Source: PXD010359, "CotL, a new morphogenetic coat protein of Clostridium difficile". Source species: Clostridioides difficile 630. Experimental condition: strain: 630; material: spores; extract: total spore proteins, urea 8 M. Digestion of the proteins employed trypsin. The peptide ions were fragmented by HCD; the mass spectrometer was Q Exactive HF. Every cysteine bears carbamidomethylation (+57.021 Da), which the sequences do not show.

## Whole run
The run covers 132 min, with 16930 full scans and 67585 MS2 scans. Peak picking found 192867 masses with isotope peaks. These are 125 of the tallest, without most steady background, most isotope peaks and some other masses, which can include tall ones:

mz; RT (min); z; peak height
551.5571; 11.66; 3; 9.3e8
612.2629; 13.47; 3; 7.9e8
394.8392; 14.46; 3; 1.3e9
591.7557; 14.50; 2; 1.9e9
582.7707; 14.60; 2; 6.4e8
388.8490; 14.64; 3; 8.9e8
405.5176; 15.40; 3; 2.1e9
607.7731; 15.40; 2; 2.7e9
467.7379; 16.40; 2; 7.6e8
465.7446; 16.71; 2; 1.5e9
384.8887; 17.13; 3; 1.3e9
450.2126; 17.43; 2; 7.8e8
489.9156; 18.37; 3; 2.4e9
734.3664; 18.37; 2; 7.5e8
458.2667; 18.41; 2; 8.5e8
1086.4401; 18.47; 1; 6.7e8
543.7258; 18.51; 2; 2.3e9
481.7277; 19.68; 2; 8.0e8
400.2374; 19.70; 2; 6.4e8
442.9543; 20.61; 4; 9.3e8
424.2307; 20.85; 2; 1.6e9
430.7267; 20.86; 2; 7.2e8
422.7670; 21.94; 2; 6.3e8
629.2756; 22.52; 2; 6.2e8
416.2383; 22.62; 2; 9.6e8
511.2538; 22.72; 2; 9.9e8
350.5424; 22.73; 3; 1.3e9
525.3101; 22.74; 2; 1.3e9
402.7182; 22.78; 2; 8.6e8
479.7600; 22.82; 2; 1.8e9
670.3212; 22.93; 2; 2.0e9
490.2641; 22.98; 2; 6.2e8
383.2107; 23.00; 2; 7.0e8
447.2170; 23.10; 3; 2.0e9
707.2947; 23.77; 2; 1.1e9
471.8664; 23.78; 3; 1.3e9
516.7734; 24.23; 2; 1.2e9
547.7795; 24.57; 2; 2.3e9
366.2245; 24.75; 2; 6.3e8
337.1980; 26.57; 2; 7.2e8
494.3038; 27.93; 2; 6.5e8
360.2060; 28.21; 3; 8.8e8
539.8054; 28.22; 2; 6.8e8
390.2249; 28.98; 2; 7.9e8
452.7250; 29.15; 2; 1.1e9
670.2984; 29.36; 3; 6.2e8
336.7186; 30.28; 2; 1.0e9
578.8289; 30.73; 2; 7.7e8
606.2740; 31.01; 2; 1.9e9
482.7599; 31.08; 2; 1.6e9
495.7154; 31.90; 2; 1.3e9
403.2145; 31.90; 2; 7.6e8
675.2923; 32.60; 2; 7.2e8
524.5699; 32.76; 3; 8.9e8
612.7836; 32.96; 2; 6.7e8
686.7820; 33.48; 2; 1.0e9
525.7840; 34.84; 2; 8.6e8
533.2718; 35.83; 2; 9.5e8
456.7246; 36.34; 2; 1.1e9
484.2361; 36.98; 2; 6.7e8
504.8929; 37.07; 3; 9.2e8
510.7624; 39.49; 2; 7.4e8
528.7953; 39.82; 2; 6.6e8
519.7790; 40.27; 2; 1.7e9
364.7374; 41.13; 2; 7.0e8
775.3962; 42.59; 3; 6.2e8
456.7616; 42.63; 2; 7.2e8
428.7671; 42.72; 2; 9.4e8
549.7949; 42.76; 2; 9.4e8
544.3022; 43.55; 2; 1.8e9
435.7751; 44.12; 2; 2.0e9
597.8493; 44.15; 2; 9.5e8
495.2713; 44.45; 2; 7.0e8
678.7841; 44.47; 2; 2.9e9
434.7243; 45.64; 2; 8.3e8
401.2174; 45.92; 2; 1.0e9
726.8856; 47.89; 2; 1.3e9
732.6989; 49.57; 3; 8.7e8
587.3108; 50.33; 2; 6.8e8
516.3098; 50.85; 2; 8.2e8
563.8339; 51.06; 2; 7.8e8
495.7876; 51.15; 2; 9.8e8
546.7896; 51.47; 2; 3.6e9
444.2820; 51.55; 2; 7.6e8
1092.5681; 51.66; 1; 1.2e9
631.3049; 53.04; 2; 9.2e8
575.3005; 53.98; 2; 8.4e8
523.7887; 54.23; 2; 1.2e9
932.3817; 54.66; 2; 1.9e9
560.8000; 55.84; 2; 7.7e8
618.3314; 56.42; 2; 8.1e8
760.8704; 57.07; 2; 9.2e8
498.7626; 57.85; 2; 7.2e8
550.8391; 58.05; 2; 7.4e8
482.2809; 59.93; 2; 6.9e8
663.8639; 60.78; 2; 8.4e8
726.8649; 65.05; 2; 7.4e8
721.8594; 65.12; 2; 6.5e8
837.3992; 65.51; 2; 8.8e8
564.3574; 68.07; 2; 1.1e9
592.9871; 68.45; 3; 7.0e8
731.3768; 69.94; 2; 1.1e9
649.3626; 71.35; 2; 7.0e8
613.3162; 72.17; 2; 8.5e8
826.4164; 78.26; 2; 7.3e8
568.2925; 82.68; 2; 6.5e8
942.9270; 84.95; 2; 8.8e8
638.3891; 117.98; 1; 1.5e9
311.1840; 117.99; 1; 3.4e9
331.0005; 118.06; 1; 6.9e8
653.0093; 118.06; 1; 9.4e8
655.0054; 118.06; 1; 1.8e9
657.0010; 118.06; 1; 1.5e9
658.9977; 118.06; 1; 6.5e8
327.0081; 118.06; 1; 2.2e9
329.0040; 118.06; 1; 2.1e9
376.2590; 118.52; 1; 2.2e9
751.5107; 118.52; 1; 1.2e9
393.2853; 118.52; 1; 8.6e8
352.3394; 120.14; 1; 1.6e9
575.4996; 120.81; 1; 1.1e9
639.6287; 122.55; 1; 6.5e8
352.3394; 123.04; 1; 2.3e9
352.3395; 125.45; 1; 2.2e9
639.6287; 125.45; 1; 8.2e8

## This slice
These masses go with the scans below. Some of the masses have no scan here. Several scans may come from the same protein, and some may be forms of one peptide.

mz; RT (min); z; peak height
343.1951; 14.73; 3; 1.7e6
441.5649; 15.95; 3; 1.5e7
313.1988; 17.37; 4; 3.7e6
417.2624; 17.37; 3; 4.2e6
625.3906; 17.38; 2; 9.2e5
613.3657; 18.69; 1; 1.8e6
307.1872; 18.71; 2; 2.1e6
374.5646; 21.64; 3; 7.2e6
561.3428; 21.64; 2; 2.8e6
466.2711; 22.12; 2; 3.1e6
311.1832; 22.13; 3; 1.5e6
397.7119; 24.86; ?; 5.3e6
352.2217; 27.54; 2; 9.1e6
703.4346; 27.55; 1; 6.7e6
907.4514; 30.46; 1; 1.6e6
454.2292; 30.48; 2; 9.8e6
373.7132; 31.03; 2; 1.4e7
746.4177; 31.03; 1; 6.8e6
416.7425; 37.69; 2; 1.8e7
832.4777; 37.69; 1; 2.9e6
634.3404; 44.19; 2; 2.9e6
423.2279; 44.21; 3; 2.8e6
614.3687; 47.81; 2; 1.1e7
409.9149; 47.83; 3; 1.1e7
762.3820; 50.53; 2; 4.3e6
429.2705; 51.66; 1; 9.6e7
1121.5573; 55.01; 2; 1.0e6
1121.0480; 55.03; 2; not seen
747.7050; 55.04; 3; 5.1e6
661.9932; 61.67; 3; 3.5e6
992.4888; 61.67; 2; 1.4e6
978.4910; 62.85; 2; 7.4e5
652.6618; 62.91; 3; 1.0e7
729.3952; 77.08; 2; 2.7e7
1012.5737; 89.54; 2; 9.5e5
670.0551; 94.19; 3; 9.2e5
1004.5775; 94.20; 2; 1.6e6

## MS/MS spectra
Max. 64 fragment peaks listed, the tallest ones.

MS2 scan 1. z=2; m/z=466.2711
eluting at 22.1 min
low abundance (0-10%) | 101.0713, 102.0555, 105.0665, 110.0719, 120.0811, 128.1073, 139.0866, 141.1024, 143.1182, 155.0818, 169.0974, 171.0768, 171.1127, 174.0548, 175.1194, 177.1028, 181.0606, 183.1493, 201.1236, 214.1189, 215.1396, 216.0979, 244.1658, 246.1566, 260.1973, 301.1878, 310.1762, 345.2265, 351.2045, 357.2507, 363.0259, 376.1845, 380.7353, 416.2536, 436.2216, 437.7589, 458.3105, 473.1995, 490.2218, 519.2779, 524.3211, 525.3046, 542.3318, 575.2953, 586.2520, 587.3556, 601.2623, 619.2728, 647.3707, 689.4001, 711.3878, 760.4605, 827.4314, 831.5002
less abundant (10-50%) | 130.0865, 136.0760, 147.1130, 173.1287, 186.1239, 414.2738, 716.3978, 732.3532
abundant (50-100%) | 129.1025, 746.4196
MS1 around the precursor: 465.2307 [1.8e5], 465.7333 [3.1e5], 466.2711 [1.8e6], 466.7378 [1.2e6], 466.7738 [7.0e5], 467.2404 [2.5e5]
Sequence: GKGFQGPIK 0.99
From: Large ribosomal subunit protein uL3 (rplC, Q18CG0)
Peaks accounted for:
101.0713,Q immonium
120.0811,F immonium
129.1025,y1-H2O
130.0865,y1-NH3
147.1130,y1
169.0974,b2-NH3
186.1239,b2
260.1973,y2
357.2507,y3
414.2738,y4
437.7589,y8++
525.3046,y5-NH3
542.3318,y5
575.2953,b6
689.4001,y6
746.4196,y7

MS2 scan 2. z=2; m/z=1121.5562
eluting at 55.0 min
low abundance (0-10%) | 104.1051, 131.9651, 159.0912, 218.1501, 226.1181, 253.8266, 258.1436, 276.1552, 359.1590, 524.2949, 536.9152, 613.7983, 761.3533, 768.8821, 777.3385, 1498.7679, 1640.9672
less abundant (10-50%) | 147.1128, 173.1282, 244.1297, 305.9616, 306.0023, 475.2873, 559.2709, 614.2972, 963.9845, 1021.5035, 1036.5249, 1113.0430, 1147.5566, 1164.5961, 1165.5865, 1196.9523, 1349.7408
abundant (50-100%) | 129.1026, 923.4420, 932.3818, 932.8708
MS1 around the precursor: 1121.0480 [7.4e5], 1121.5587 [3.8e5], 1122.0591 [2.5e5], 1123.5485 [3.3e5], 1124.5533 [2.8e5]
Sequence: TVDKDGYNAIQIGFEDAKEK with an M+1 precursor 0.85
From: Large ribosomal subunit protein uL3 (rplC, Q18CG0)
Peaks accounted for:
129.1026,y1-H2O
147.1128,y1
173.1282,a2
258.1436,y2-H2O
276.1552,y2
475.2873,y4
559.2709,b5
761.3533,b7-H2O
923.4420,y8
1036.5249,y9
1147.5566,y10-NH3
1164.5961,y10

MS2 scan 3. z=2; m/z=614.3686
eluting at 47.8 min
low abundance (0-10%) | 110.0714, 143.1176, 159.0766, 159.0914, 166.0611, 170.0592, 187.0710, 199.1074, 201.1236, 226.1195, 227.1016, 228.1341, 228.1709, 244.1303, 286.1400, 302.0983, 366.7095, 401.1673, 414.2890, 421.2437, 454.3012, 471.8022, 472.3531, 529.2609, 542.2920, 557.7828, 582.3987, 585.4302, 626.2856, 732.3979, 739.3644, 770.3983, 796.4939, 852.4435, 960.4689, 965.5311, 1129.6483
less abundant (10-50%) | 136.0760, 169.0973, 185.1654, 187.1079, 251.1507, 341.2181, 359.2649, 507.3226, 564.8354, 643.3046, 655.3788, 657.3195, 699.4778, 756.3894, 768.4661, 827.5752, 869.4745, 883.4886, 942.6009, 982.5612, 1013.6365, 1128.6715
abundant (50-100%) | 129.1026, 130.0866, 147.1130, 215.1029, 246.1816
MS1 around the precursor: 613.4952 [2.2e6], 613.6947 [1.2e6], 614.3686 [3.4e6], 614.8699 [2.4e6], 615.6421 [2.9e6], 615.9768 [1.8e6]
Sequence: VDADKNLILVK 0.99
From: Large ribosomal subunit protein uL3 (rplC, Q18CG0)
Peaks accounted for:
129.1026,y1-H2O
130.0866,y1-NH3
147.1130,y1
159.0766,internal DA-CO
187.0710,internal DA
187.1079,a2
215.1029,b2
228.1341,internal NL
228.1709,y2-H2O
244.1303,internal DK
246.1816,y2
286.1400,b3
302.0983,internal DAD
341.2181,internal NLI
359.2649,y3
401.1673,b4
414.2890,y7++
454.3012,internal NLIL
471.8022,y8++
472.3531,y4
507.3226,y9++
529.2609,b5
564.8354,y10++
585.4302,y5
643.3046,b6
699.4778,y6
739.3644,b7-NH3
756.3894,b7
827.5752,y7
852.4435,b8-NH3
869.4745,b8
942.6009,y8
965.5311,b9-NH3
982.5612,b9
1013.6365,y9
1128.6715,y10

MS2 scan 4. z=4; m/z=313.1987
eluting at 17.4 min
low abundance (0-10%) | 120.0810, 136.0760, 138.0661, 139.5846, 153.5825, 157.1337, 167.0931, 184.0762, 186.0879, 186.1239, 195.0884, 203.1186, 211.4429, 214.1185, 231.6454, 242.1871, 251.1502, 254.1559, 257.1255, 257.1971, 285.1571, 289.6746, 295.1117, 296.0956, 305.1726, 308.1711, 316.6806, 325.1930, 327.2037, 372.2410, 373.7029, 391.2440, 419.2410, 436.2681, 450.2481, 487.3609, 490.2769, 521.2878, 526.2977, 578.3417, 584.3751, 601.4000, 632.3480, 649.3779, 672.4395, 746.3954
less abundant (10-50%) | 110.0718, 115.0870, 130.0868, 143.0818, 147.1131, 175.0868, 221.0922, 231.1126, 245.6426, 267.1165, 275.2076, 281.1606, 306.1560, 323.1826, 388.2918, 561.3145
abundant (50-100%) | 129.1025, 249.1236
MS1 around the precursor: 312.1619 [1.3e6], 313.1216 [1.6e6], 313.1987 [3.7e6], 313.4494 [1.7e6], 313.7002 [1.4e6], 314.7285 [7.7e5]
Sequence: KGHLAAANVLKK 0.99
From: Large ribosomal subunit protein uL3 (rplC, Q18CG0)
Peaks accounted for:
110.0718,H immonium
115.0870,internal AA-CO
129.1025,y1-H2O
130.0868,y1-NH3
143.0818,internal AA
147.1131,y1
153.5825,b3-NH3++
167.0931,internal GH-CO
186.0879,internal AN
186.1239,b2
195.0884,internal GH
214.1185,internal NV
242.1871,internal LK
245.6426,b5-NH3++
251.1502,internal HL
254.1559,b5++
257.1255,internal AAN
257.1971,y2-H2O
275.2076,y2
281.1606,b6-NH3++
285.1571,internal ANV
289.6746,b6++
305.1726,b3-H2O
306.1560,b3-NH3
308.1711,internal GHL
316.6806,b7-NH3++
323.1826,b3
325.1930,b7++
327.2037,internal NVL
372.2410,y7++
373.7029,b8-NH3++
388.2918,y3
419.2410,b4-NH3
436.2681,b4
487.3609,y4
490.2769,b5-NH3
561.3145,b6-NH3
578.3417,b6
584.3751,y5-NH3
601.4000,y5
632.3480,b7-NH3
649.3779,b7
672.4395,y6
746.3954,b8-NH3

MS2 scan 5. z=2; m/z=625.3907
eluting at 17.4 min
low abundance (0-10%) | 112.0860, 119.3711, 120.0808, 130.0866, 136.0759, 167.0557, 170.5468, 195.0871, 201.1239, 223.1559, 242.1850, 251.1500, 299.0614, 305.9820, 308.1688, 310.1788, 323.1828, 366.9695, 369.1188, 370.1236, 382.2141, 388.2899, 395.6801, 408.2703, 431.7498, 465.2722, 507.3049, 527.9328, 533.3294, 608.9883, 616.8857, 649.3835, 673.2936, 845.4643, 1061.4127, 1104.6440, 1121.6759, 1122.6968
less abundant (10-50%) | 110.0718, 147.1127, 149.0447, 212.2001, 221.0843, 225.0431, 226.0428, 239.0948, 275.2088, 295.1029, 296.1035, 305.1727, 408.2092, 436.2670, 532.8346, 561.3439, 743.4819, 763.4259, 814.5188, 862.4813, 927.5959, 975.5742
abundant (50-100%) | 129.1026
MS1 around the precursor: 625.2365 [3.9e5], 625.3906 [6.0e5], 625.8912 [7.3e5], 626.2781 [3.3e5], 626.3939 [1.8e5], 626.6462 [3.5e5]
The same neutral mass as scan 4, in a different charge state and at about the same time. The peaks in common include scan 4's b3, b4, b7, y1, y2 and y3.
Sequence: KGHLAAANVLKK 0.99
From: Large ribosomal subunit protein uL3 (rplC, Q18CG0)
Peaks accounted for:
110.0718,H immonium
129.1026,y1-H2O
130.0866,y1-NH3
147.1127,y1
195.0871,internal GH
223.1559,internal HL-CO
242.1850,internal LK
251.1500,internal HL
275.2088,y2
305.1727,b3-H2O
323.1828,b3
382.2141,b8++
388.2899,y3
408.2703,a4
431.7498,b9++
436.2670,b4
507.3049,b5
532.8346,y10++
561.3439,y11++
616.8857,prec-NH3++
649.3835,b7
743.4819,y7
763.4259,b8
814.5188,y8
845.4643,b9-NH3
862.4813,b9
927.5959,y9
975.5742,b10
1104.6440,y11-NH3
1121.6759,y11

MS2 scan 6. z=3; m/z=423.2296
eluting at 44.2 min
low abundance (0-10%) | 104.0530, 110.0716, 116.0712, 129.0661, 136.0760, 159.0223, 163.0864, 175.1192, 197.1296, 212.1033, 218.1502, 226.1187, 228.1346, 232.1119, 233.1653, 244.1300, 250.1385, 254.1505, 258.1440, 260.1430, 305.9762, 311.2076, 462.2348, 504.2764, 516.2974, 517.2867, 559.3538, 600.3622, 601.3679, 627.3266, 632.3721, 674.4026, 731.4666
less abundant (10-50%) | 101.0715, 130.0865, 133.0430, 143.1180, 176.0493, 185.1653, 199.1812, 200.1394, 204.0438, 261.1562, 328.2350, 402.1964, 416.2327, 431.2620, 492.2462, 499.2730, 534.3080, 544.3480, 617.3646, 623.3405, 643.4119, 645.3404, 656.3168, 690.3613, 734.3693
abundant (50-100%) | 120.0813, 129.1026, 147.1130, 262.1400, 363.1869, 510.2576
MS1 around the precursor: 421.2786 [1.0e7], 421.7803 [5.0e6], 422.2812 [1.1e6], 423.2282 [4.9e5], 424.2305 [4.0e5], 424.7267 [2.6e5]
Sequence: KVGMTQIFTDK 0.99
From: Large ribosomal subunit protein uL3 (rplC, Q18CG0)
Peaks accounted for:
101.0715,Q immonium
104.0530,M immonium
120.0813,F immonium
129.1026,y1-H2O
130.0865,y1-NH3
147.1130,y1
244.1300,y2-H2O
250.1385,b5-H2O++
262.1400,y2
363.1869,y3
416.2327,b4
492.2462,y8++
499.2730,b5-H2O
510.2576,y4
623.3405,y5
627.3266,b6-H2O
645.3404,b6
734.3693,y6-NH3

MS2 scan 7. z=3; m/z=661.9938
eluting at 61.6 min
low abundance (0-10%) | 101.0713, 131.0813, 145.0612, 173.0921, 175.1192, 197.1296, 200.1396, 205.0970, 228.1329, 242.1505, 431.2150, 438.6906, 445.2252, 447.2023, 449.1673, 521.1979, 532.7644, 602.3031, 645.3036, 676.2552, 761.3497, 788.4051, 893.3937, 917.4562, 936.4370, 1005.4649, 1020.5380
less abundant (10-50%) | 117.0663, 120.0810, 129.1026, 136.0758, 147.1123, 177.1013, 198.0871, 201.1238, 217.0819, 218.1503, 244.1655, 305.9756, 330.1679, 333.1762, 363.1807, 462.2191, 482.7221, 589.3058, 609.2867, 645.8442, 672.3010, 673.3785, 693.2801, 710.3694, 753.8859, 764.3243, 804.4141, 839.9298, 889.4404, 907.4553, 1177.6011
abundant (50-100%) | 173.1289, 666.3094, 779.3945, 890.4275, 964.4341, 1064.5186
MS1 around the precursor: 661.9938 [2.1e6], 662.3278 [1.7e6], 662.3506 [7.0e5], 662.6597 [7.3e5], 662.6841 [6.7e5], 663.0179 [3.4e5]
Sequence: TVDKDGYNAIQIGFEDAK 0.99
From: Large ribosomal subunit protein uL3 (rplC, Q18CG0)
Peaks accounted for:
101.0713,Q immonium
120.0810,F immonium
129.1026,y1-H2O
136.0758,Y immonium
147.1123,y1
173.1289,a2
177.1013,internal GF-CO
200.1396,y2-H2O
201.1238,b2
205.0970,internal GF
218.1503,y2
242.1505,internal IQ
333.1762,y3
438.6906,b8-NH3++
445.2252,y8-H2O++
447.2023,b8++
449.1673,internal GFED
462.2191,y4
482.7221,b9++
609.2867,y5
666.3094,y6
761.3497,b7-H2O
779.3945,y7
889.4404,y8-H2O
890.4275,y8-NH3
893.3937,b8
907.4553,y8
936.4370,a9
964.4341,b9
1020.5380,y9

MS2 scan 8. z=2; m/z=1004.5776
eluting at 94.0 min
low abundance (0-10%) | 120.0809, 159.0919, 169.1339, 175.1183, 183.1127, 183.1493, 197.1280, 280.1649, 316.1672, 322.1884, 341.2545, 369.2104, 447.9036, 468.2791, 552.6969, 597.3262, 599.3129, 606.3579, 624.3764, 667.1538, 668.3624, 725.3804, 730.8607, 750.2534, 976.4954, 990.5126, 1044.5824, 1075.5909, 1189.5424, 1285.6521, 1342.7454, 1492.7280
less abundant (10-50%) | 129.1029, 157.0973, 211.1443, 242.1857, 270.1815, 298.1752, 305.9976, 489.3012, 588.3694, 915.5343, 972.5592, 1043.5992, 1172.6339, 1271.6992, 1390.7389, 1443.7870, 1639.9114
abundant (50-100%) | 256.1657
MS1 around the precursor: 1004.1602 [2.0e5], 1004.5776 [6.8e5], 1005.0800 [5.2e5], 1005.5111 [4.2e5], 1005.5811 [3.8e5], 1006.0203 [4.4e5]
Sequence: GVVIPVTAVEAGPMVVTQIK 0.99
From: Large ribosomal subunit protein uL3 (rplC, Q18CG0)
Peaks accounted for:
129.1029,a2
157.0973,b2
169.1339,internal PV-CO
183.1493,internal IP-CO
197.1280,internal PV
211.1443,internal IP
242.1857,y2-H2O
256.1657,b3
280.1649,internal PVT-H2O
298.1752,internal PVT
369.2104,internal PVTA
468.2791,internal PVTAV
489.3012,y4
588.3694,y5
597.3262,internal PVTAVE
915.5343,y8
972.5592,y9
1043.5992,y10
1172.6339,y11
1271.6992,y12
1342.7454,y13
1443.7870,y14
1639.9114,y16

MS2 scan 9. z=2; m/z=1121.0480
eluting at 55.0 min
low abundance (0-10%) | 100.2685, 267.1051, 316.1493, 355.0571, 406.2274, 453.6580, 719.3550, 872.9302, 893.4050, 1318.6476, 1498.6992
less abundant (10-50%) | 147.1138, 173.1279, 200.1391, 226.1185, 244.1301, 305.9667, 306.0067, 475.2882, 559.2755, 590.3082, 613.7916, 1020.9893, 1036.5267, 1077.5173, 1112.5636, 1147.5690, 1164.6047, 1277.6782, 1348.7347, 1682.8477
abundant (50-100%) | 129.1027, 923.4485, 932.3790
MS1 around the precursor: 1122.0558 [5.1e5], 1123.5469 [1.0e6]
Relative to scan 7, this peptide measures about 257.12 Da heavier. Recurring here: scan 7's b8 and y1. Shifted by that mass: scan 7's y3 to 590.3082 (y5 here), y4 to 719.3550 (y6 here), y6 to 923.4485 (y8 here), y7 to 1036.5267 (y9 here), y9 to 1277.6782 (y11 here).
Sequence: TVDKDGYNAIQIGFEDAKEK 0.90
From: Large ribosomal subunit protein uL3 (rplC, Q18CG0)
Peaks accounted for:
129.1027,y1-H2O
147.1138,y1
173.1279,a2
200.1391,internal AK
244.1301,internal DK
316.1493,b3
475.2882,y4
559.2755,b5
590.3082,y5
719.3550,y6
893.4050,b8
923.4485,y8
1020.9893,y18++
1036.5267,y9
1077.5173,b10
1112.5636,prec-NH3++
1147.5690,y10-NH3
1164.6047,y10
1277.6782,y11
1318.6476,b12
1348.7347,y12
1682.8477,y15

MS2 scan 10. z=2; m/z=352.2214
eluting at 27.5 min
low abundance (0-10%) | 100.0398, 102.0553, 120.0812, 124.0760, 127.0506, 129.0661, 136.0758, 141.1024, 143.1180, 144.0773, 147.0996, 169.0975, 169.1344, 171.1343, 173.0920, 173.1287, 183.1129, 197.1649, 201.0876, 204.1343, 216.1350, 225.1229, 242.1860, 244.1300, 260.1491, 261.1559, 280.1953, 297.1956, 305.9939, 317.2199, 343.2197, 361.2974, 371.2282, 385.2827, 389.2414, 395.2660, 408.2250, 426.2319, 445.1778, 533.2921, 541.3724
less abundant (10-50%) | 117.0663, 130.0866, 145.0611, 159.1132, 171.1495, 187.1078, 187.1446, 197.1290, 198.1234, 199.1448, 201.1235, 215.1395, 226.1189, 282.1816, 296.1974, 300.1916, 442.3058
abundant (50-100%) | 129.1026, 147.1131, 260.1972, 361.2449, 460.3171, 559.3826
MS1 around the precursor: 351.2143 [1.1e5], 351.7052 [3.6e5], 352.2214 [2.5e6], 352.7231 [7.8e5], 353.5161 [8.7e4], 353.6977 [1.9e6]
Sequence: GSVVTIK 0.99
From: Large ribosomal subunit protein uL3 (rplC, Q18CG0)
Peaks accounted for:
117.0663,a2
127.0506,b2-H2O
129.1026,y1-H2O
130.0866,y1-NH3
145.0611,b2
147.1131,y1
159.1132,internal SV-CO
169.0975,internal SV-H2O
171.1495,internal VV-CO
173.1287,internal VT-CO
183.1129,internal VT-H2O
187.1078,internal SV
187.1446,internal TI-CO
197.1290,internal TI-H2O
199.1448,internal VV
201.1235,internal VT
215.1395,internal TI
216.1350,a3
226.1189,b3-H2O
242.1860,y2-H2O
244.1300,b3
260.1972,y2
280.1953,y5++
282.1816,internal VVT-H2O
300.1916,internal VVT
343.2197,prec-H2O++
361.2449,y3
426.2319,b5-H2O
442.3058,y4-H2O
460.3171,y4
541.3724,y5-H2O
559.3826,y5

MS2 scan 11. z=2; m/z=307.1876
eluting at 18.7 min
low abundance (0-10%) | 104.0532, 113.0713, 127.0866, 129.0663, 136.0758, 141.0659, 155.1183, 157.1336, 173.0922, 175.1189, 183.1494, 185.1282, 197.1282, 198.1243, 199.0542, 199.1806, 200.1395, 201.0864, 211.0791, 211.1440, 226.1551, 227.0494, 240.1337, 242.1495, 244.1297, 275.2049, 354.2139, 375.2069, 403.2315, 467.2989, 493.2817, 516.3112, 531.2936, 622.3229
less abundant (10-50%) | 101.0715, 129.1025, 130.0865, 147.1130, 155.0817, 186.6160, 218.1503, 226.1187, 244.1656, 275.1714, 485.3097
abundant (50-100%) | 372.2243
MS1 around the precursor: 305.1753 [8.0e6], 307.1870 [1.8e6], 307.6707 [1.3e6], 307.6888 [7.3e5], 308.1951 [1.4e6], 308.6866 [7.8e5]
Sequence: GAIPGAK 0.90
From: Large ribosomal subunit protein uL3 (rplC, Q18CG0)
Peaks accounted for:
101.0715,a2
127.0866,internal PG-CO
129.0663,b2
129.1025,y1-H2O
130.0865,y1-NH3
147.1130,y1
155.0817,internal PG
157.1336,internal AI-CO
183.1494,internal IP-CO
185.1282,internal AI
186.6160,y4++
200.1395,y2-H2O
211.1440,internal IP
218.1503,y2
226.1187,internal PGA
242.1495,b3
275.1714,y3
354.2139,y4-H2O
372.2243,y4
485.3097,y5

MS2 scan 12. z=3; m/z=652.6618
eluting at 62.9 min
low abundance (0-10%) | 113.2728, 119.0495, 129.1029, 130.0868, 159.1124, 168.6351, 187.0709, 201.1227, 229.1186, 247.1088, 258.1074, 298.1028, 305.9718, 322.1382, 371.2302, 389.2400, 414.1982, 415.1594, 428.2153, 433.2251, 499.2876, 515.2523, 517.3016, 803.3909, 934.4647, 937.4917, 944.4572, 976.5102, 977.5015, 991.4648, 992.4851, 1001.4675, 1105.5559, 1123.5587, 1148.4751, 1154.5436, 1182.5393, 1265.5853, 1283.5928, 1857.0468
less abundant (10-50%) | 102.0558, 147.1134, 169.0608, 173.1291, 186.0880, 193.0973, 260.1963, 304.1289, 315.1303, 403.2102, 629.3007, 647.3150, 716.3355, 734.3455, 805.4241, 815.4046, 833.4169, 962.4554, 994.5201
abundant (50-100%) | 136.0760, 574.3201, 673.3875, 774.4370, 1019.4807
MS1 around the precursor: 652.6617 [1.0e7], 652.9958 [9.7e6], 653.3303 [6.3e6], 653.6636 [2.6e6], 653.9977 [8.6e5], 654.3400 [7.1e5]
Sequence: EFRVDSVEGYTVGQEIK 0.99
From: Large ribosomal subunit protein uL3 (rplC, Q18CG0)
Peaks accounted for:
102.0558,a1
129.1029,y1-H2O
130.0868,y1-NH3
136.0760,Y immonium
147.1134,y1
169.0608,internal EG-H2O
173.1291,internal TV-CO
186.0880,internal GQ
187.0709,internal EG
201.1227,internal TV
229.1186,internal VE
258.1074,internal QE
260.1963,y2
304.1289,internal GYT-H2O
315.1303,internal GQE
322.1382,internal GYT
371.2302,y3-H2O
389.2400,y3
414.1982,internal VGQE
428.2153,internal GQEI
433.2251,b3
499.2876,y4-H2O
517.3016,y4
574.3201,y5
629.3007,b5-H2O
647.3150,b5
673.3875,y6
716.3355,b6-H2O
734.3455,b6
774.4370,y7
805.4241,a7
815.4046,b7-H2O
833.4169,b7
934.4647,a8
937.4917,y8
944.4572,b8-H2O
962.4554,b8
976.5102,y9-H2O
977.5015,y9-NH3
994.5201,y9
1001.4675,b9-H2O
1019.4807,b9
1105.5559,y10-H2O
1123.5587,y10
1154.5436,a10
1182.5393,b10
1265.5853,b11-H2O
1283.5928,b11

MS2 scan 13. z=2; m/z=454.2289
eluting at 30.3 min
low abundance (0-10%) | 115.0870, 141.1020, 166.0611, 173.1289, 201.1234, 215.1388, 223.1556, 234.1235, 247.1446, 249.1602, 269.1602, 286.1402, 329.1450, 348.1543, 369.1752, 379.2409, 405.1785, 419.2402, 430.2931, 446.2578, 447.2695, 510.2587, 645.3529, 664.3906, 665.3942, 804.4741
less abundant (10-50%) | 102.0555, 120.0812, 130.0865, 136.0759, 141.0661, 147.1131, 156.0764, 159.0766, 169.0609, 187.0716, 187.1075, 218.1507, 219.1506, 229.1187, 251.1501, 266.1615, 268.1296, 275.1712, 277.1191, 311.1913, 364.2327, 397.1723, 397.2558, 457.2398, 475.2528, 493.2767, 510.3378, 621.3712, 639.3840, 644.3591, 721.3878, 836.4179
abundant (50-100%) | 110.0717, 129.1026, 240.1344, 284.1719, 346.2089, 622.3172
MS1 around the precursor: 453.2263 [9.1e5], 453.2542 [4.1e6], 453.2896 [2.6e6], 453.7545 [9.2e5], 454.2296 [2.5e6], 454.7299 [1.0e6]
Sequence: ADVFEAGAK 0.99
From: Large ribosomal subunit protein uL3 (rplC, Q18CG0)
Peaks accounted for:
102.0555,E immonium
120.0812,F immonium
129.1026,y1-H2O
130.0865,y1-NH3
147.1131,y1
159.0766,a2
169.0609,b2-H2O
187.0716,b2
201.1234,y2-NH3
218.1507,y2
268.1296,b3-H2O
275.1712,y3
286.1402,b3
329.1450,internal EAGA
346.2089,y4
348.1543,internal FEA
405.1785,internal FEAG
457.2398,y5-H2O
475.2528,y5
622.3172,y6
721.3878,y7
836.4179,y8

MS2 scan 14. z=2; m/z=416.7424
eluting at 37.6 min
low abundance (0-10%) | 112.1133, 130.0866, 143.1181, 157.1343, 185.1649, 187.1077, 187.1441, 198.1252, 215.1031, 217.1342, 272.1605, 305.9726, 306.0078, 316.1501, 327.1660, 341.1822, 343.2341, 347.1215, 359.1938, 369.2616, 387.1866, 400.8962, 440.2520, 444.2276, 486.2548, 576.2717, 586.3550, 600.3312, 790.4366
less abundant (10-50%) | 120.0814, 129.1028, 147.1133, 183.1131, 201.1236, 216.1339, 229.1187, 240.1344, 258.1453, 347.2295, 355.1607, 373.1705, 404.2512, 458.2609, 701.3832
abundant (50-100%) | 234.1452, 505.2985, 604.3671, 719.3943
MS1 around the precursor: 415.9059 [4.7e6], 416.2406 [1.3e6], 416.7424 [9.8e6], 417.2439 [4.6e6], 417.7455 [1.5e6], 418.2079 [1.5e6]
Sequence: IDVTGISK 0.99
From: Large ribosomal subunit protein uL3 (rplC, Q18CG0)
Peaks accounted for:
129.1028,y1-H2O
130.0866,y1-NH3
147.1133,y1
187.1077,internal DV-CO
201.1236,a2
215.1031,internal DV
216.1339,y2-H2O
229.1187,b2
234.1452,y2
240.1344,internal VTG-H2O
258.1453,internal VTG
272.1605,internal TGI
316.1501,internal DVT
347.2295,y3
359.1938,internal TGIS
373.1705,internal DVTG
404.2512,y4
458.2609,a5
486.2548,b5
505.2985,y5
586.3550,y6-H2O
604.3671,y6
701.3832,y7-H2O
719.3943,y7

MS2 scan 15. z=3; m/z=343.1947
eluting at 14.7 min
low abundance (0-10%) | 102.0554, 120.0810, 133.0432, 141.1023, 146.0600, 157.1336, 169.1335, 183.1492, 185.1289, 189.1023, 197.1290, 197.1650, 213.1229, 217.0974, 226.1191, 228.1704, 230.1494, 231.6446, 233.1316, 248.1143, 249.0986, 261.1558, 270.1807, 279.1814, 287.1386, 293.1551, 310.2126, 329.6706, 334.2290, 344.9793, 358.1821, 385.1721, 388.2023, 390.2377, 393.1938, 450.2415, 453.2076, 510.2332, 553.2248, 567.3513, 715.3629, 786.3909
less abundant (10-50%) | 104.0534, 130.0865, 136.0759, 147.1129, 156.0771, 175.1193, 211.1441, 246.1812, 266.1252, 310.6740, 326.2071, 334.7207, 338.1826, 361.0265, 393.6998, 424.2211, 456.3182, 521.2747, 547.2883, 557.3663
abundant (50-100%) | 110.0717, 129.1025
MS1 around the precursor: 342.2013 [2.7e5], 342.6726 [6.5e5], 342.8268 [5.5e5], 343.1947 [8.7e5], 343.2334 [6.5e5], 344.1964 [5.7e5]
Sequence: KLAGHMGSVK 0.99
From: Large ribosomal subunit protein uL3 (rplC, Q18CG0)
Peaks accounted for:
104.0534,M immonium
110.0717,H immonium
129.1025,y1-H2O
130.0865,y1-NH3
147.1129,y1
228.1704,y2-H2O
246.1812,y2
266.1252,internal AGH
310.6740,b6-H2O++
329.6706,y6++
358.1821,y7++
390.2377,y4
393.6998,y8++
450.2415,y9++
521.2747,y5
786.3909,y8

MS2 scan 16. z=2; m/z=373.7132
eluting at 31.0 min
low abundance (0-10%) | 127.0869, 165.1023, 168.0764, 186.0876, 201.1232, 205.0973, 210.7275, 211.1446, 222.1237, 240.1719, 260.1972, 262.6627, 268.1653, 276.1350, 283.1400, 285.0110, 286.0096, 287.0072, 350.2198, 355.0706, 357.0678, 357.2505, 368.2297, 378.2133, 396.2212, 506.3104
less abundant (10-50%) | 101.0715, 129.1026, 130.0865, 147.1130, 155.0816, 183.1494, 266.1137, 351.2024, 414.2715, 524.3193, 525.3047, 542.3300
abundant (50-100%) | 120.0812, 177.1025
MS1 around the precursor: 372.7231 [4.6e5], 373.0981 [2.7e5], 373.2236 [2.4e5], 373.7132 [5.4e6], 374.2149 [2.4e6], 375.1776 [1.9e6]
Compared with scan 1, this peptide measures about 185.12 Da lighter. Shared peaks include that scan's y1, y2, y3, y4 and y5.
Sequence: GFQGPIK 0.99
From: Large ribosomal subunit protein uL3 (rplC, Q18CG0)
Peaks accounted for:
101.0715,Q immonium
120.0812,F immonium
127.0869,internal GP-CO
129.1026,y1-H2O
130.0865,y1-NH3
147.1130,y1
155.0816,internal GP
177.1025,a2
183.1494,internal PI-CO
186.0876,internal QG
205.0973,b2
211.1446,internal PI
260.1972,y2
268.1653,internal GPI
276.1350,internal FQ
283.1400,internal QGP
357.2505,y3
414.2715,y4
525.3047,y5-NH3
542.3300,y5

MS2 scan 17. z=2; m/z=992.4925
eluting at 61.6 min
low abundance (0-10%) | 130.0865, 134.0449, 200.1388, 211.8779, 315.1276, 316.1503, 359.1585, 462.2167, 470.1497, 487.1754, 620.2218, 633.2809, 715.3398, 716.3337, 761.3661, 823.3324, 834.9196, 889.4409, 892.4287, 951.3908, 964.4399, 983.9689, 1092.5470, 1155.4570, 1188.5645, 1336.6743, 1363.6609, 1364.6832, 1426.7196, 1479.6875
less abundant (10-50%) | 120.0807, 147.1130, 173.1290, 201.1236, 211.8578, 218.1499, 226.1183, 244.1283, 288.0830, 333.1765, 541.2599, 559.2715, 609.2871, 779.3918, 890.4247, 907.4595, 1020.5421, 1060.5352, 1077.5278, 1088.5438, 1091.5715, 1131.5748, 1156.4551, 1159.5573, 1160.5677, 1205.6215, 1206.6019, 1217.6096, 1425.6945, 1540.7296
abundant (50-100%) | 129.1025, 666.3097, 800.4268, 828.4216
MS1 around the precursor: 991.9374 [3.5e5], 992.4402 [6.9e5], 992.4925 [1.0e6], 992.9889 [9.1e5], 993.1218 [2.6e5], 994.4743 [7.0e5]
The same neutral mass as scan 7, at another charge and at about the same time. Shared peaks include scan 7's y2, y3, y4, y5, y6, y7, y8 and y9.
Sequence: TVDKDGYNAIQIGFEDAK 0.90
From: Large ribosomal subunit protein uL3 (rplC, Q18CG0)
Peaks accounted for:
120.0807,F immonium
129.1025,y1-H2O
130.0865,y1-NH3
147.1130,y1
173.1290,a2
200.1388,y2-H2O
201.1236,b2
218.1499,y2
244.1283,internal DK
316.1503,b3
333.1765,y3
359.1585,internal DKD
462.2167,y4
541.2599,b5-H2O
559.2715,b5
609.2871,y5
666.3097,y6
779.3918,y7
834.9196,y15++
889.4409,y8-H2O
890.4247,y8-NH3
892.4287,y16++
907.4595,y8
964.4399,b9
983.9689,prec-NH3++
1020.5421,y9
1077.5278,b10
1091.5715,y10
1188.5645,b11-NH3
1205.6215,y11
1425.6945,y13
1540.7296,y14

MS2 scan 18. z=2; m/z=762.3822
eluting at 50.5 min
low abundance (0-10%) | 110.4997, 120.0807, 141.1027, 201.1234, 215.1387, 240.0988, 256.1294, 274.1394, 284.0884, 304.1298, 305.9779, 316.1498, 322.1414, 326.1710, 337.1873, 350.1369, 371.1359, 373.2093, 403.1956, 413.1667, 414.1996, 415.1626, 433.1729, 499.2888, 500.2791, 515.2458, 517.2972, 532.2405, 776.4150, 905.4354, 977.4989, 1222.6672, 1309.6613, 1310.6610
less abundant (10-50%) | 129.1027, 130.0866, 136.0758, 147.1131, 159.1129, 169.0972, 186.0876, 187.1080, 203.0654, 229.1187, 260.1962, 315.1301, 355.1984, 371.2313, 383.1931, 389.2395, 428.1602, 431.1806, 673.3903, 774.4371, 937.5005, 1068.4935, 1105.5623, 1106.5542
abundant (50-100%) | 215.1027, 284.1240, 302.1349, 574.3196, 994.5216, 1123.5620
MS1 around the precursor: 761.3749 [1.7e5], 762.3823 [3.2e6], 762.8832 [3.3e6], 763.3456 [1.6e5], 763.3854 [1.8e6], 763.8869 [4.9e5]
Relative to scan 12, this peptide measures about 432.21 Da lighter. Recurring here: scan 12's y3, y4, y5, y6, y7, y8, y9 and y10. Moved by the same mass: scan 12's b5 to 215.1027 (b2 here), b6 to 302.1349 (b3 here).
Sequence: VDSVEGYTVGQEIK 0.99
From: Large ribosomal subunit protein uL3 (rplC, Q18CG0)
Peaks accounted for:
129.1027,y1-H2O
130.0866,y1-NH3
136.0758,Y immonium
147.1131,y1
186.0876,internal GQ
187.1080,a2
201.1234,internal TV
203.0654,internal DS
215.1027,b2
229.1187,internal VE
260.1962,y2
274.1394,a3
284.1240,b3-H2O
302.1349,b3
304.1298,internal GYT-H2O
315.1301,internal GQE
316.1498,internal SVE
322.1414,internal GYT
350.1369,internal EGY
371.2313,y3-H2O
383.1931,b4-H2O
389.2395,y3
414.1996,internal VGQE
431.1806,internal DSVE
499.2888,y4-H2O
517.2972,y4
574.3196,y5
673.3903,y6
774.4371,y7
937.5005,y8
977.4989,y9-NH3
994.5216,y9
1105.5623,y10-H2O
1123.5620,y10
1309.6613,y12
1310.6610,y12 iso1

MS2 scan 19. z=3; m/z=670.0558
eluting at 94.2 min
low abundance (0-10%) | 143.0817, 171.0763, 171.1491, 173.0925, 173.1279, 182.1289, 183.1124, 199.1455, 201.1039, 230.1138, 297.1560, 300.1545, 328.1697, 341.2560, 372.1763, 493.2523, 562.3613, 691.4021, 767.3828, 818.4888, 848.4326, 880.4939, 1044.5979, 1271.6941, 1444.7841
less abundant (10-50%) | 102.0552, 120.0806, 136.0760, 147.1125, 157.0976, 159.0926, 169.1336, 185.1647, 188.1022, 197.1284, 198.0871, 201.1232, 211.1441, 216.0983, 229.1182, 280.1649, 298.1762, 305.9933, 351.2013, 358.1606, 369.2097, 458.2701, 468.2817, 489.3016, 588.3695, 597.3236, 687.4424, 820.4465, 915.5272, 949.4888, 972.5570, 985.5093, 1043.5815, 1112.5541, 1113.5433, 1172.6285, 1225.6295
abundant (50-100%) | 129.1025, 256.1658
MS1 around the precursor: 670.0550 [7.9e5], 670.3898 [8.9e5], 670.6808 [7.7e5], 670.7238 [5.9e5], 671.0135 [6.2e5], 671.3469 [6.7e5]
Same neutral mass as scan 8, at another charge and at about the same time. Shared peaks include scan 8's b3, y4, y5, y8, y9, y10, y11 and y12.
Sequence: GVVIPVTAVEAGPMVVTQIK 0.99
From: Large ribosomal subunit protein uL3 (rplC, Q18CG0)
Peaks accounted for:
102.0552,E immonium
129.1025,a2
147.1125,y1
157.0976,b2
169.1336,internal PV-CO
171.1491,internal VV-CO
173.0925,internal TA
173.1279,internal VT-CO
183.1124,internal VT-H2O
197.1284,internal PV
199.1455,internal VV
201.1232,internal VT
211.1441,internal IP
229.1182,internal VE
230.1138,internal TQ
256.1658,b3
280.1649,internal PVT-H2O
298.1762,internal PVT
300.1545,internal AVE
328.1697,internal PMV
369.2097,internal PVTA
458.2701,y8++
468.2817,internal PVTAV
489.3016,y4
588.3695,y5
597.3236,internal PVTAVE
687.4424,y6
818.4888,y7
820.4465,y16++
915.5272,y8
972.5570,y9
1043.5815,y10
1172.6285,y11
1271.6941,y12

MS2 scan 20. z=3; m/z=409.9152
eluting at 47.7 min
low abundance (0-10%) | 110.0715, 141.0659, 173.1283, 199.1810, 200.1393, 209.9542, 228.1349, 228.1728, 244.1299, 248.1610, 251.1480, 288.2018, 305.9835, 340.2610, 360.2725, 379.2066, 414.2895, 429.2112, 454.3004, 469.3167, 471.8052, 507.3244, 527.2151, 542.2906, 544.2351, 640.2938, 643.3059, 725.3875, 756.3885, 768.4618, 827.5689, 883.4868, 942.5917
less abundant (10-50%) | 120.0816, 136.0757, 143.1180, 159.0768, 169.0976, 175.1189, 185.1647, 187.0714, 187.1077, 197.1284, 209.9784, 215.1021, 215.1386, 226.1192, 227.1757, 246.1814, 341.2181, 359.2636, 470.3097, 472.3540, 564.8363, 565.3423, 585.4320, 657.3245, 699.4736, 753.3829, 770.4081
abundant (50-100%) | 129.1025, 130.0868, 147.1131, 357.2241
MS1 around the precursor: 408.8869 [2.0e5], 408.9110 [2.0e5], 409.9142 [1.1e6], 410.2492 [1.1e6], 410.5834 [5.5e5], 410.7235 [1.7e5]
The same neutral mass as scan 3, in a different charge state and at about the same time. Shared peaks include that scan's y5, y6, y7, y7++, y8, y8++, y9++ and y10++.
Sequence: VDADKNLILVK 0.99
From: Large ribosomal subunit protein uL3 (rplC, Q18CG0)
Peaks accounted for:
129.1025,y1-H2O
130.0868,y1-NH3
147.1131,y1
187.1077,a2
215.1021,b2
228.1728,y2-H2O
246.1814,y2
340.2610,internal LIL
341.2181,internal NLI
359.2636,y3
414.2895,y7++
429.2112,internal ADKN
454.3004,internal NLIL
469.3167,internal KNLI
471.8052,y8++
472.3540,y4
507.3244,y9++
564.8363,y10++
565.3423,y10++ iso1
585.4320,y5
643.3059,b6
699.4736,y6
756.3885,b7
827.5689,y7
942.5917,y8

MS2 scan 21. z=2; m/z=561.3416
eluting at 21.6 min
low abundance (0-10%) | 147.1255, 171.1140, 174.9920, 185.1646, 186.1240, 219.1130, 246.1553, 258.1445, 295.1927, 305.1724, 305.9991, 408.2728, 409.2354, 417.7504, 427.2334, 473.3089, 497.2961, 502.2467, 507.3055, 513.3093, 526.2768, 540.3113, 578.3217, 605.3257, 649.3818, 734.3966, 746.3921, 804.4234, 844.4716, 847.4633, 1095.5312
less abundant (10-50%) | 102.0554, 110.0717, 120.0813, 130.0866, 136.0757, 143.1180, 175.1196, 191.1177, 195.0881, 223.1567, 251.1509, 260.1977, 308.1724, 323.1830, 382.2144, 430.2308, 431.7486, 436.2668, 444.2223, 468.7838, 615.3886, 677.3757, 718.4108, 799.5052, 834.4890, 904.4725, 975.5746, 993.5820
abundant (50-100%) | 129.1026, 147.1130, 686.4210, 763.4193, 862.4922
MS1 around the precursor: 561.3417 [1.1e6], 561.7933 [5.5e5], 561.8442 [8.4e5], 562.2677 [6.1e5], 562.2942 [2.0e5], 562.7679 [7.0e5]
Compared with scan 4, the neutral mass is about 128.10 Da lighter. Recurring here: scan 4's b2, b3, b4, b7 and y1. Shifted by that mass: scan 4's y3 to 260.1977 (y2 here), y5 to 473.3089 (y4 here).
Sequence: KGHLAAANVLK 0.99
From: Large ribosomal subunit protein uL3 (rplC, Q18CG0)
Peaks accounted for:
110.0717,H immonium
129.1026,y1-H2O
130.0866,y1-NH3
147.1130,y1
186.1240,b2
195.0881,internal GH
223.1567,internal HL-CO
251.1509,internal HL
260.1977,y2
305.1724,b3-H2O
308.1724,internal GHL
323.1830,b3
382.2144,b8++
408.2728,a4
431.7486,b9++
436.2668,b4
468.7838,y9++
473.3089,y4
497.2961,y10++
507.3055,b5
615.3886,y6
649.3818,b7
686.4210,y7
746.3921,b8-NH3
763.4193,b8
799.5052,y8
862.4922,b9
975.5746,b10
993.5820,y10

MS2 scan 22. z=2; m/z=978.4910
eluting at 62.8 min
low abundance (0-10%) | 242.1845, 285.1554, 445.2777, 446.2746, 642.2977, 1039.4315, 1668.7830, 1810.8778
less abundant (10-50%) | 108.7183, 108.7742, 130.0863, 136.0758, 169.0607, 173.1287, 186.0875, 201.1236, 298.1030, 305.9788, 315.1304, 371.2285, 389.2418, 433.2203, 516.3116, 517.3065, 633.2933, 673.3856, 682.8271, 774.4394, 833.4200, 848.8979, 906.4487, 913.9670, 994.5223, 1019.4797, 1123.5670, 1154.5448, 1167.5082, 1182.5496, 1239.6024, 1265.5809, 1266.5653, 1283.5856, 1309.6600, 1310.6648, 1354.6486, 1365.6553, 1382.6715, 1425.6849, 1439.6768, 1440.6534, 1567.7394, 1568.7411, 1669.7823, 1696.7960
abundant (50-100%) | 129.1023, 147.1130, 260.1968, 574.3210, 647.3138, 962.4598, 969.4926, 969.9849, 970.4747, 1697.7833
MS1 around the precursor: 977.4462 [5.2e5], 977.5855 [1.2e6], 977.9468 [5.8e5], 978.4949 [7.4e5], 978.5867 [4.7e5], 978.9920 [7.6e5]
The same neutral mass as scan 12, in a different charge state and at about the same time. Shared peaks include scan 12's y2, y3, y4, y5, y6, y7, y9 and y10.
Sequence: EFRVDSVEGYTVGQEIK 0.99
From: Large ribosomal subunit protein uL3 (rplC, Q18CG0)
Peaks accounted for:
129.1023,y1-H2O
130.0863,y1-NH3
136.0758,Y immonium
147.1130,y1
173.1287,internal TV-CO
186.0875,internal GQ
201.1236,internal TV
242.1845,y2-H2O
260.1968,y2
285.1554,internal VGQ
315.1304,internal GQE
371.2285,y3-H2O
389.2418,y3
433.2203,b3
517.3065,y4
574.3210,y5
633.2933,b11-H2O++
642.2977,b11++
647.3138,b5
673.3856,y6
682.8271,b12-H2O++
774.4394,y7
833.4200,b7
848.8979,b15++
913.9670,y16++
962.4598,b8
969.4926,prec-H2O++
969.9849,prec-NH3++
994.5223,y9
1019.4797,b9
1123.5670,y10
1154.5448,a10
1182.5496,b10
1265.5809,b11-H2O
1266.5653,b11-NH3
1283.5856,b11
1309.6600,y12
1310.6648,y12 iso1
1365.6553,b12-NH3
1382.6715,b12
1439.6768,b13
1567.7394,b14
1668.7830,a15
1669.7823,a15 iso1
1696.7960,b15

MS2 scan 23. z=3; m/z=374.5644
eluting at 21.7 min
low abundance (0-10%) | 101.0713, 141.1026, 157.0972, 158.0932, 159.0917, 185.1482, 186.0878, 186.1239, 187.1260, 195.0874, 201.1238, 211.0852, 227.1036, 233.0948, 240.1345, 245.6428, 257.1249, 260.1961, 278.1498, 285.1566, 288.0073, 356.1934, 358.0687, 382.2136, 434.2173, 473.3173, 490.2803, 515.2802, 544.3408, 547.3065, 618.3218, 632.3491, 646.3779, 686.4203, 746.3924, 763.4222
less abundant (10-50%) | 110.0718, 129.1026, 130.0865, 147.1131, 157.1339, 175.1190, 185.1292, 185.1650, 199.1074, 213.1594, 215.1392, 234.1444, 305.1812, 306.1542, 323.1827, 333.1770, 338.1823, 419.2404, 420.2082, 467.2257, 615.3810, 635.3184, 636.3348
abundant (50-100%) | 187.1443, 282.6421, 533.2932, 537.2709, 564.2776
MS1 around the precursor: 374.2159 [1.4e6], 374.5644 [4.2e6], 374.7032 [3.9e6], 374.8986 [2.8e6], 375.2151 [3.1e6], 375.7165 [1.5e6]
The same neutral mass as scan 21, in a different charge state and at about the same time. The peaks in common include that scan's b2, b3, b8, b8++, y1, y2, y6 and y7.
Sequence: KGHLAAANVLK 0.99
From: Large ribosomal subunit protein uL3 (rplC, Q18CG0)
Peaks accounted for:
110.0718,H immonium
129.1026,y1-H2O
130.0865,y1-NH3
147.1131,y1
186.1239,b2
245.6428,b5-NH3++
257.1249,internal AAN
260.1961,y2
285.1566,internal ANV
306.1542,b3-NH3
323.1827,b3
356.1934,internal AANV
382.2136,b8++
419.2404,b4-NH3
490.2803,b5-NH3
544.3408,y5
615.3810,y6
632.3491,b7-NH3
686.4203,y7
746.3924,b8-NH3
763.4222,b8

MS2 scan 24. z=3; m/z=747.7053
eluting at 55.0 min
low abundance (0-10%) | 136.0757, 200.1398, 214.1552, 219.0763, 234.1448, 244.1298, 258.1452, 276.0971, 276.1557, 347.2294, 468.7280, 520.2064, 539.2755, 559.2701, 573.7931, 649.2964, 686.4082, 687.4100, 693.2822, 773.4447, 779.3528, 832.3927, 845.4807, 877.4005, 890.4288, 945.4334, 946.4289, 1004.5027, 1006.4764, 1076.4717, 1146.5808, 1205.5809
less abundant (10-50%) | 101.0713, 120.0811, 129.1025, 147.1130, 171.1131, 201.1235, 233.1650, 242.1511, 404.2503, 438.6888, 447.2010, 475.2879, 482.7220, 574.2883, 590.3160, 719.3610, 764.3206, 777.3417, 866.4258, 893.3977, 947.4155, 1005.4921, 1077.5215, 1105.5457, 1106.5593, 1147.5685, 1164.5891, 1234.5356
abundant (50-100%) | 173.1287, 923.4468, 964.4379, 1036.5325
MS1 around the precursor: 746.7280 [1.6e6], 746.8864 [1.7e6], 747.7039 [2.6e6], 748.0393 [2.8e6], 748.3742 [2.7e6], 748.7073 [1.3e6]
The same neutral mass as scan 9, at another charge and at about the same time. The peaks in common include scan 9's b10, y1, y4, y5, y6, y8, y9 and y10.
Sequence: TVDKDGYNAIQIGFEDAKEK 0.99
From: Large ribosomal subunit protein uL3 (rplC, Q18CG0)
Peaks accounted for:
101.0713,Q immonium
120.0811,F immonium
129.1025,y1-H2O
136.0757,Y immonium
147.1130,y1
171.1131,internal IG
173.1287,a2
200.1398,internal AK
201.1235,b2
214.1552,internal IQ-CO
242.1511,internal IQ
244.1298,internal DK
258.1452,y2-H2O
276.1557,y2
404.2503,y3
438.6888,b8-NH3++
447.2010,b8++
475.2879,y4
482.7220,b9++
559.2701,b5
573.7931,y10-H2O++
574.2883,y10-NH3++
590.3160,y5
719.3610,y6
779.3528,b7
866.4258,y7
890.4288,y16-H2O++
893.3977,b8
923.4468,y8
946.4289,b9-H2O
947.4155,b9-NH3
964.4379,b9
1036.5325,y9
1077.5215,b10
1146.5808,y10-H2O
1147.5685,y10-NH3
1164.5891,y10
1205.5809,b11

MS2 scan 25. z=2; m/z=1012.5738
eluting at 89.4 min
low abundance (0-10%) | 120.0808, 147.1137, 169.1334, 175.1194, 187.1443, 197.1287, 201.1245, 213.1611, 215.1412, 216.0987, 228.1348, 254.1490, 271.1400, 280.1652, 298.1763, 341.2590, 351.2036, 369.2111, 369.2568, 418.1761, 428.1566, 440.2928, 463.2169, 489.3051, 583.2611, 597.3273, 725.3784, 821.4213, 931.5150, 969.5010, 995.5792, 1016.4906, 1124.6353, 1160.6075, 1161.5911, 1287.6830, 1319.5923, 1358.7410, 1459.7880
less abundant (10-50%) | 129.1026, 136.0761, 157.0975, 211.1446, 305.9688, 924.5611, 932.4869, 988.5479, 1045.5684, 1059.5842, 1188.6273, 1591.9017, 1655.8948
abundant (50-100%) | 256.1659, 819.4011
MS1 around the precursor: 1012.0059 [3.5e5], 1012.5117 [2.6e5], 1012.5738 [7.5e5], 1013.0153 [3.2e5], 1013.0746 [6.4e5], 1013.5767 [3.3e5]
Compared with scan 19, this peptide measures about 15.99 Da heavier. Recurring here: scan 19's b2, b3, y1 and y4. Shifted by that mass: that scan's y8 to 931.5150, y9 to 988.5479, y10 to 1059.5842, y11 to 1188.6273, y12 to 1287.6830.
Sequence: GVVIPVTAVEAGPM(+15.99)VVTQIK 0.99
From: Large ribosomal subunit protein uL3 (rplC, Q18CG0)
Peaks accounted for:
129.1026,a2
147.1137,y1
157.0975,b2
256.1659,b3
280.1652,internal PVT-H2O
298.1763,internal PVT
369.2111,internal PVTA
369.2568,b4
489.3051,y4
597.3273,internal PVTAVE
931.5150,y8
988.5479,y9
1059.5842,y10
1124.6353,y11-CH4SO
1188.6273,y11
1287.6830,y12
1358.7410,y13
1459.7880,y14
1591.9017,y16-CH4SO
1655.8948,y16

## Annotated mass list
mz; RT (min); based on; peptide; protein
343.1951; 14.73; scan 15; KLAGHMGSVK; rplC
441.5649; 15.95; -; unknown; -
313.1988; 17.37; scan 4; KGHLAAANVLKK; rplC
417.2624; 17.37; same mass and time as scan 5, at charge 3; KGHLAAANVLKK; rplC
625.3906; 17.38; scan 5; KGHLAAANVLKK; rplC
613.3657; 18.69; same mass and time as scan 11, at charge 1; GAIPGAK; rplC
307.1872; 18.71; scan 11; GAIPGAK; rplC
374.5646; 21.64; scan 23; KGHLAAANVLK; rplC
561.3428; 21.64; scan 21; KGHLAAANVLK; rplC
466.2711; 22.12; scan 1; GKGFQGPIK; rplC
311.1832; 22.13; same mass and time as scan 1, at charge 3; GKGFQGPIK; rplC
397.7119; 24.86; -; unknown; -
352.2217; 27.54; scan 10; GSVVTIK; rplC
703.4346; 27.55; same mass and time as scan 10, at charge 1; GSVVTIK; rplC
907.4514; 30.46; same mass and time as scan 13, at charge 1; ADVFEAGAK; rplC
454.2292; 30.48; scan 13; ADVFEAGAK; rplC
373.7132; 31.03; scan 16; GFQGPIK; rplC
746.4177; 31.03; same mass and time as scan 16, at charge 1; GFQGPIK; rplC
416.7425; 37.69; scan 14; IDVTGISK; rplC
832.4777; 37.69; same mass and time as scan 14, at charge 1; IDVTGISK; rplC
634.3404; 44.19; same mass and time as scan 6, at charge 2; KVGMTQIFTDK; rplC
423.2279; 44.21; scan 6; KVGMTQIFTDK; rplC
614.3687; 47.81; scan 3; VDADKNLILVK; rplC
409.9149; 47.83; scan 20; VDADKNLILVK; rplC
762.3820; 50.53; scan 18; VDSVEGYTVGQEIK; rplC
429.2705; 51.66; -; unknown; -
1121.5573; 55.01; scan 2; TVDKDGYNAIQIGFEDAKEK with an M+1 precursor; rplC
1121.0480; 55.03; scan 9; TVDKDGYNAIQIGFEDAKEK; rplC
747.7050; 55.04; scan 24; TVDKDGYNAIQIGFEDAKEK; rplC
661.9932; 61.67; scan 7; TVDKDGYNAIQIGFEDAK; rplC
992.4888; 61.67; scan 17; TVDKDGYNAIQIGFEDAK; rplC
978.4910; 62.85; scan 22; EFRVDSVEGYTVGQEIK; rplC
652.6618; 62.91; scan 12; EFRVDSVEGYTVGQEIK; rplC
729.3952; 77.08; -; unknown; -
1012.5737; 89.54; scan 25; GVVIPVTAVEAGPM(+15.99)VVTQIK; rplC
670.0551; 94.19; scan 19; GVVIPVTAVEAGPMVVTQIK; rplC
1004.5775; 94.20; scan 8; GVVIPVTAVEAGPMVVTQIK; rplC

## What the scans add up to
- Scans 1, 2, 3, 4, 5, 6, 7, 8, 9, 10, 11, 12, 13, 14, 15, 16, 17, 18, 19, 20, 21, 22, 23, 24 and 25: 16 peptides of Large ribosomal subunit protein uL3 (rplC, Q18CG0). These scans cover residues 8-58, 65-76, 80-122, 158-167 and 178-202 of its 209 residues.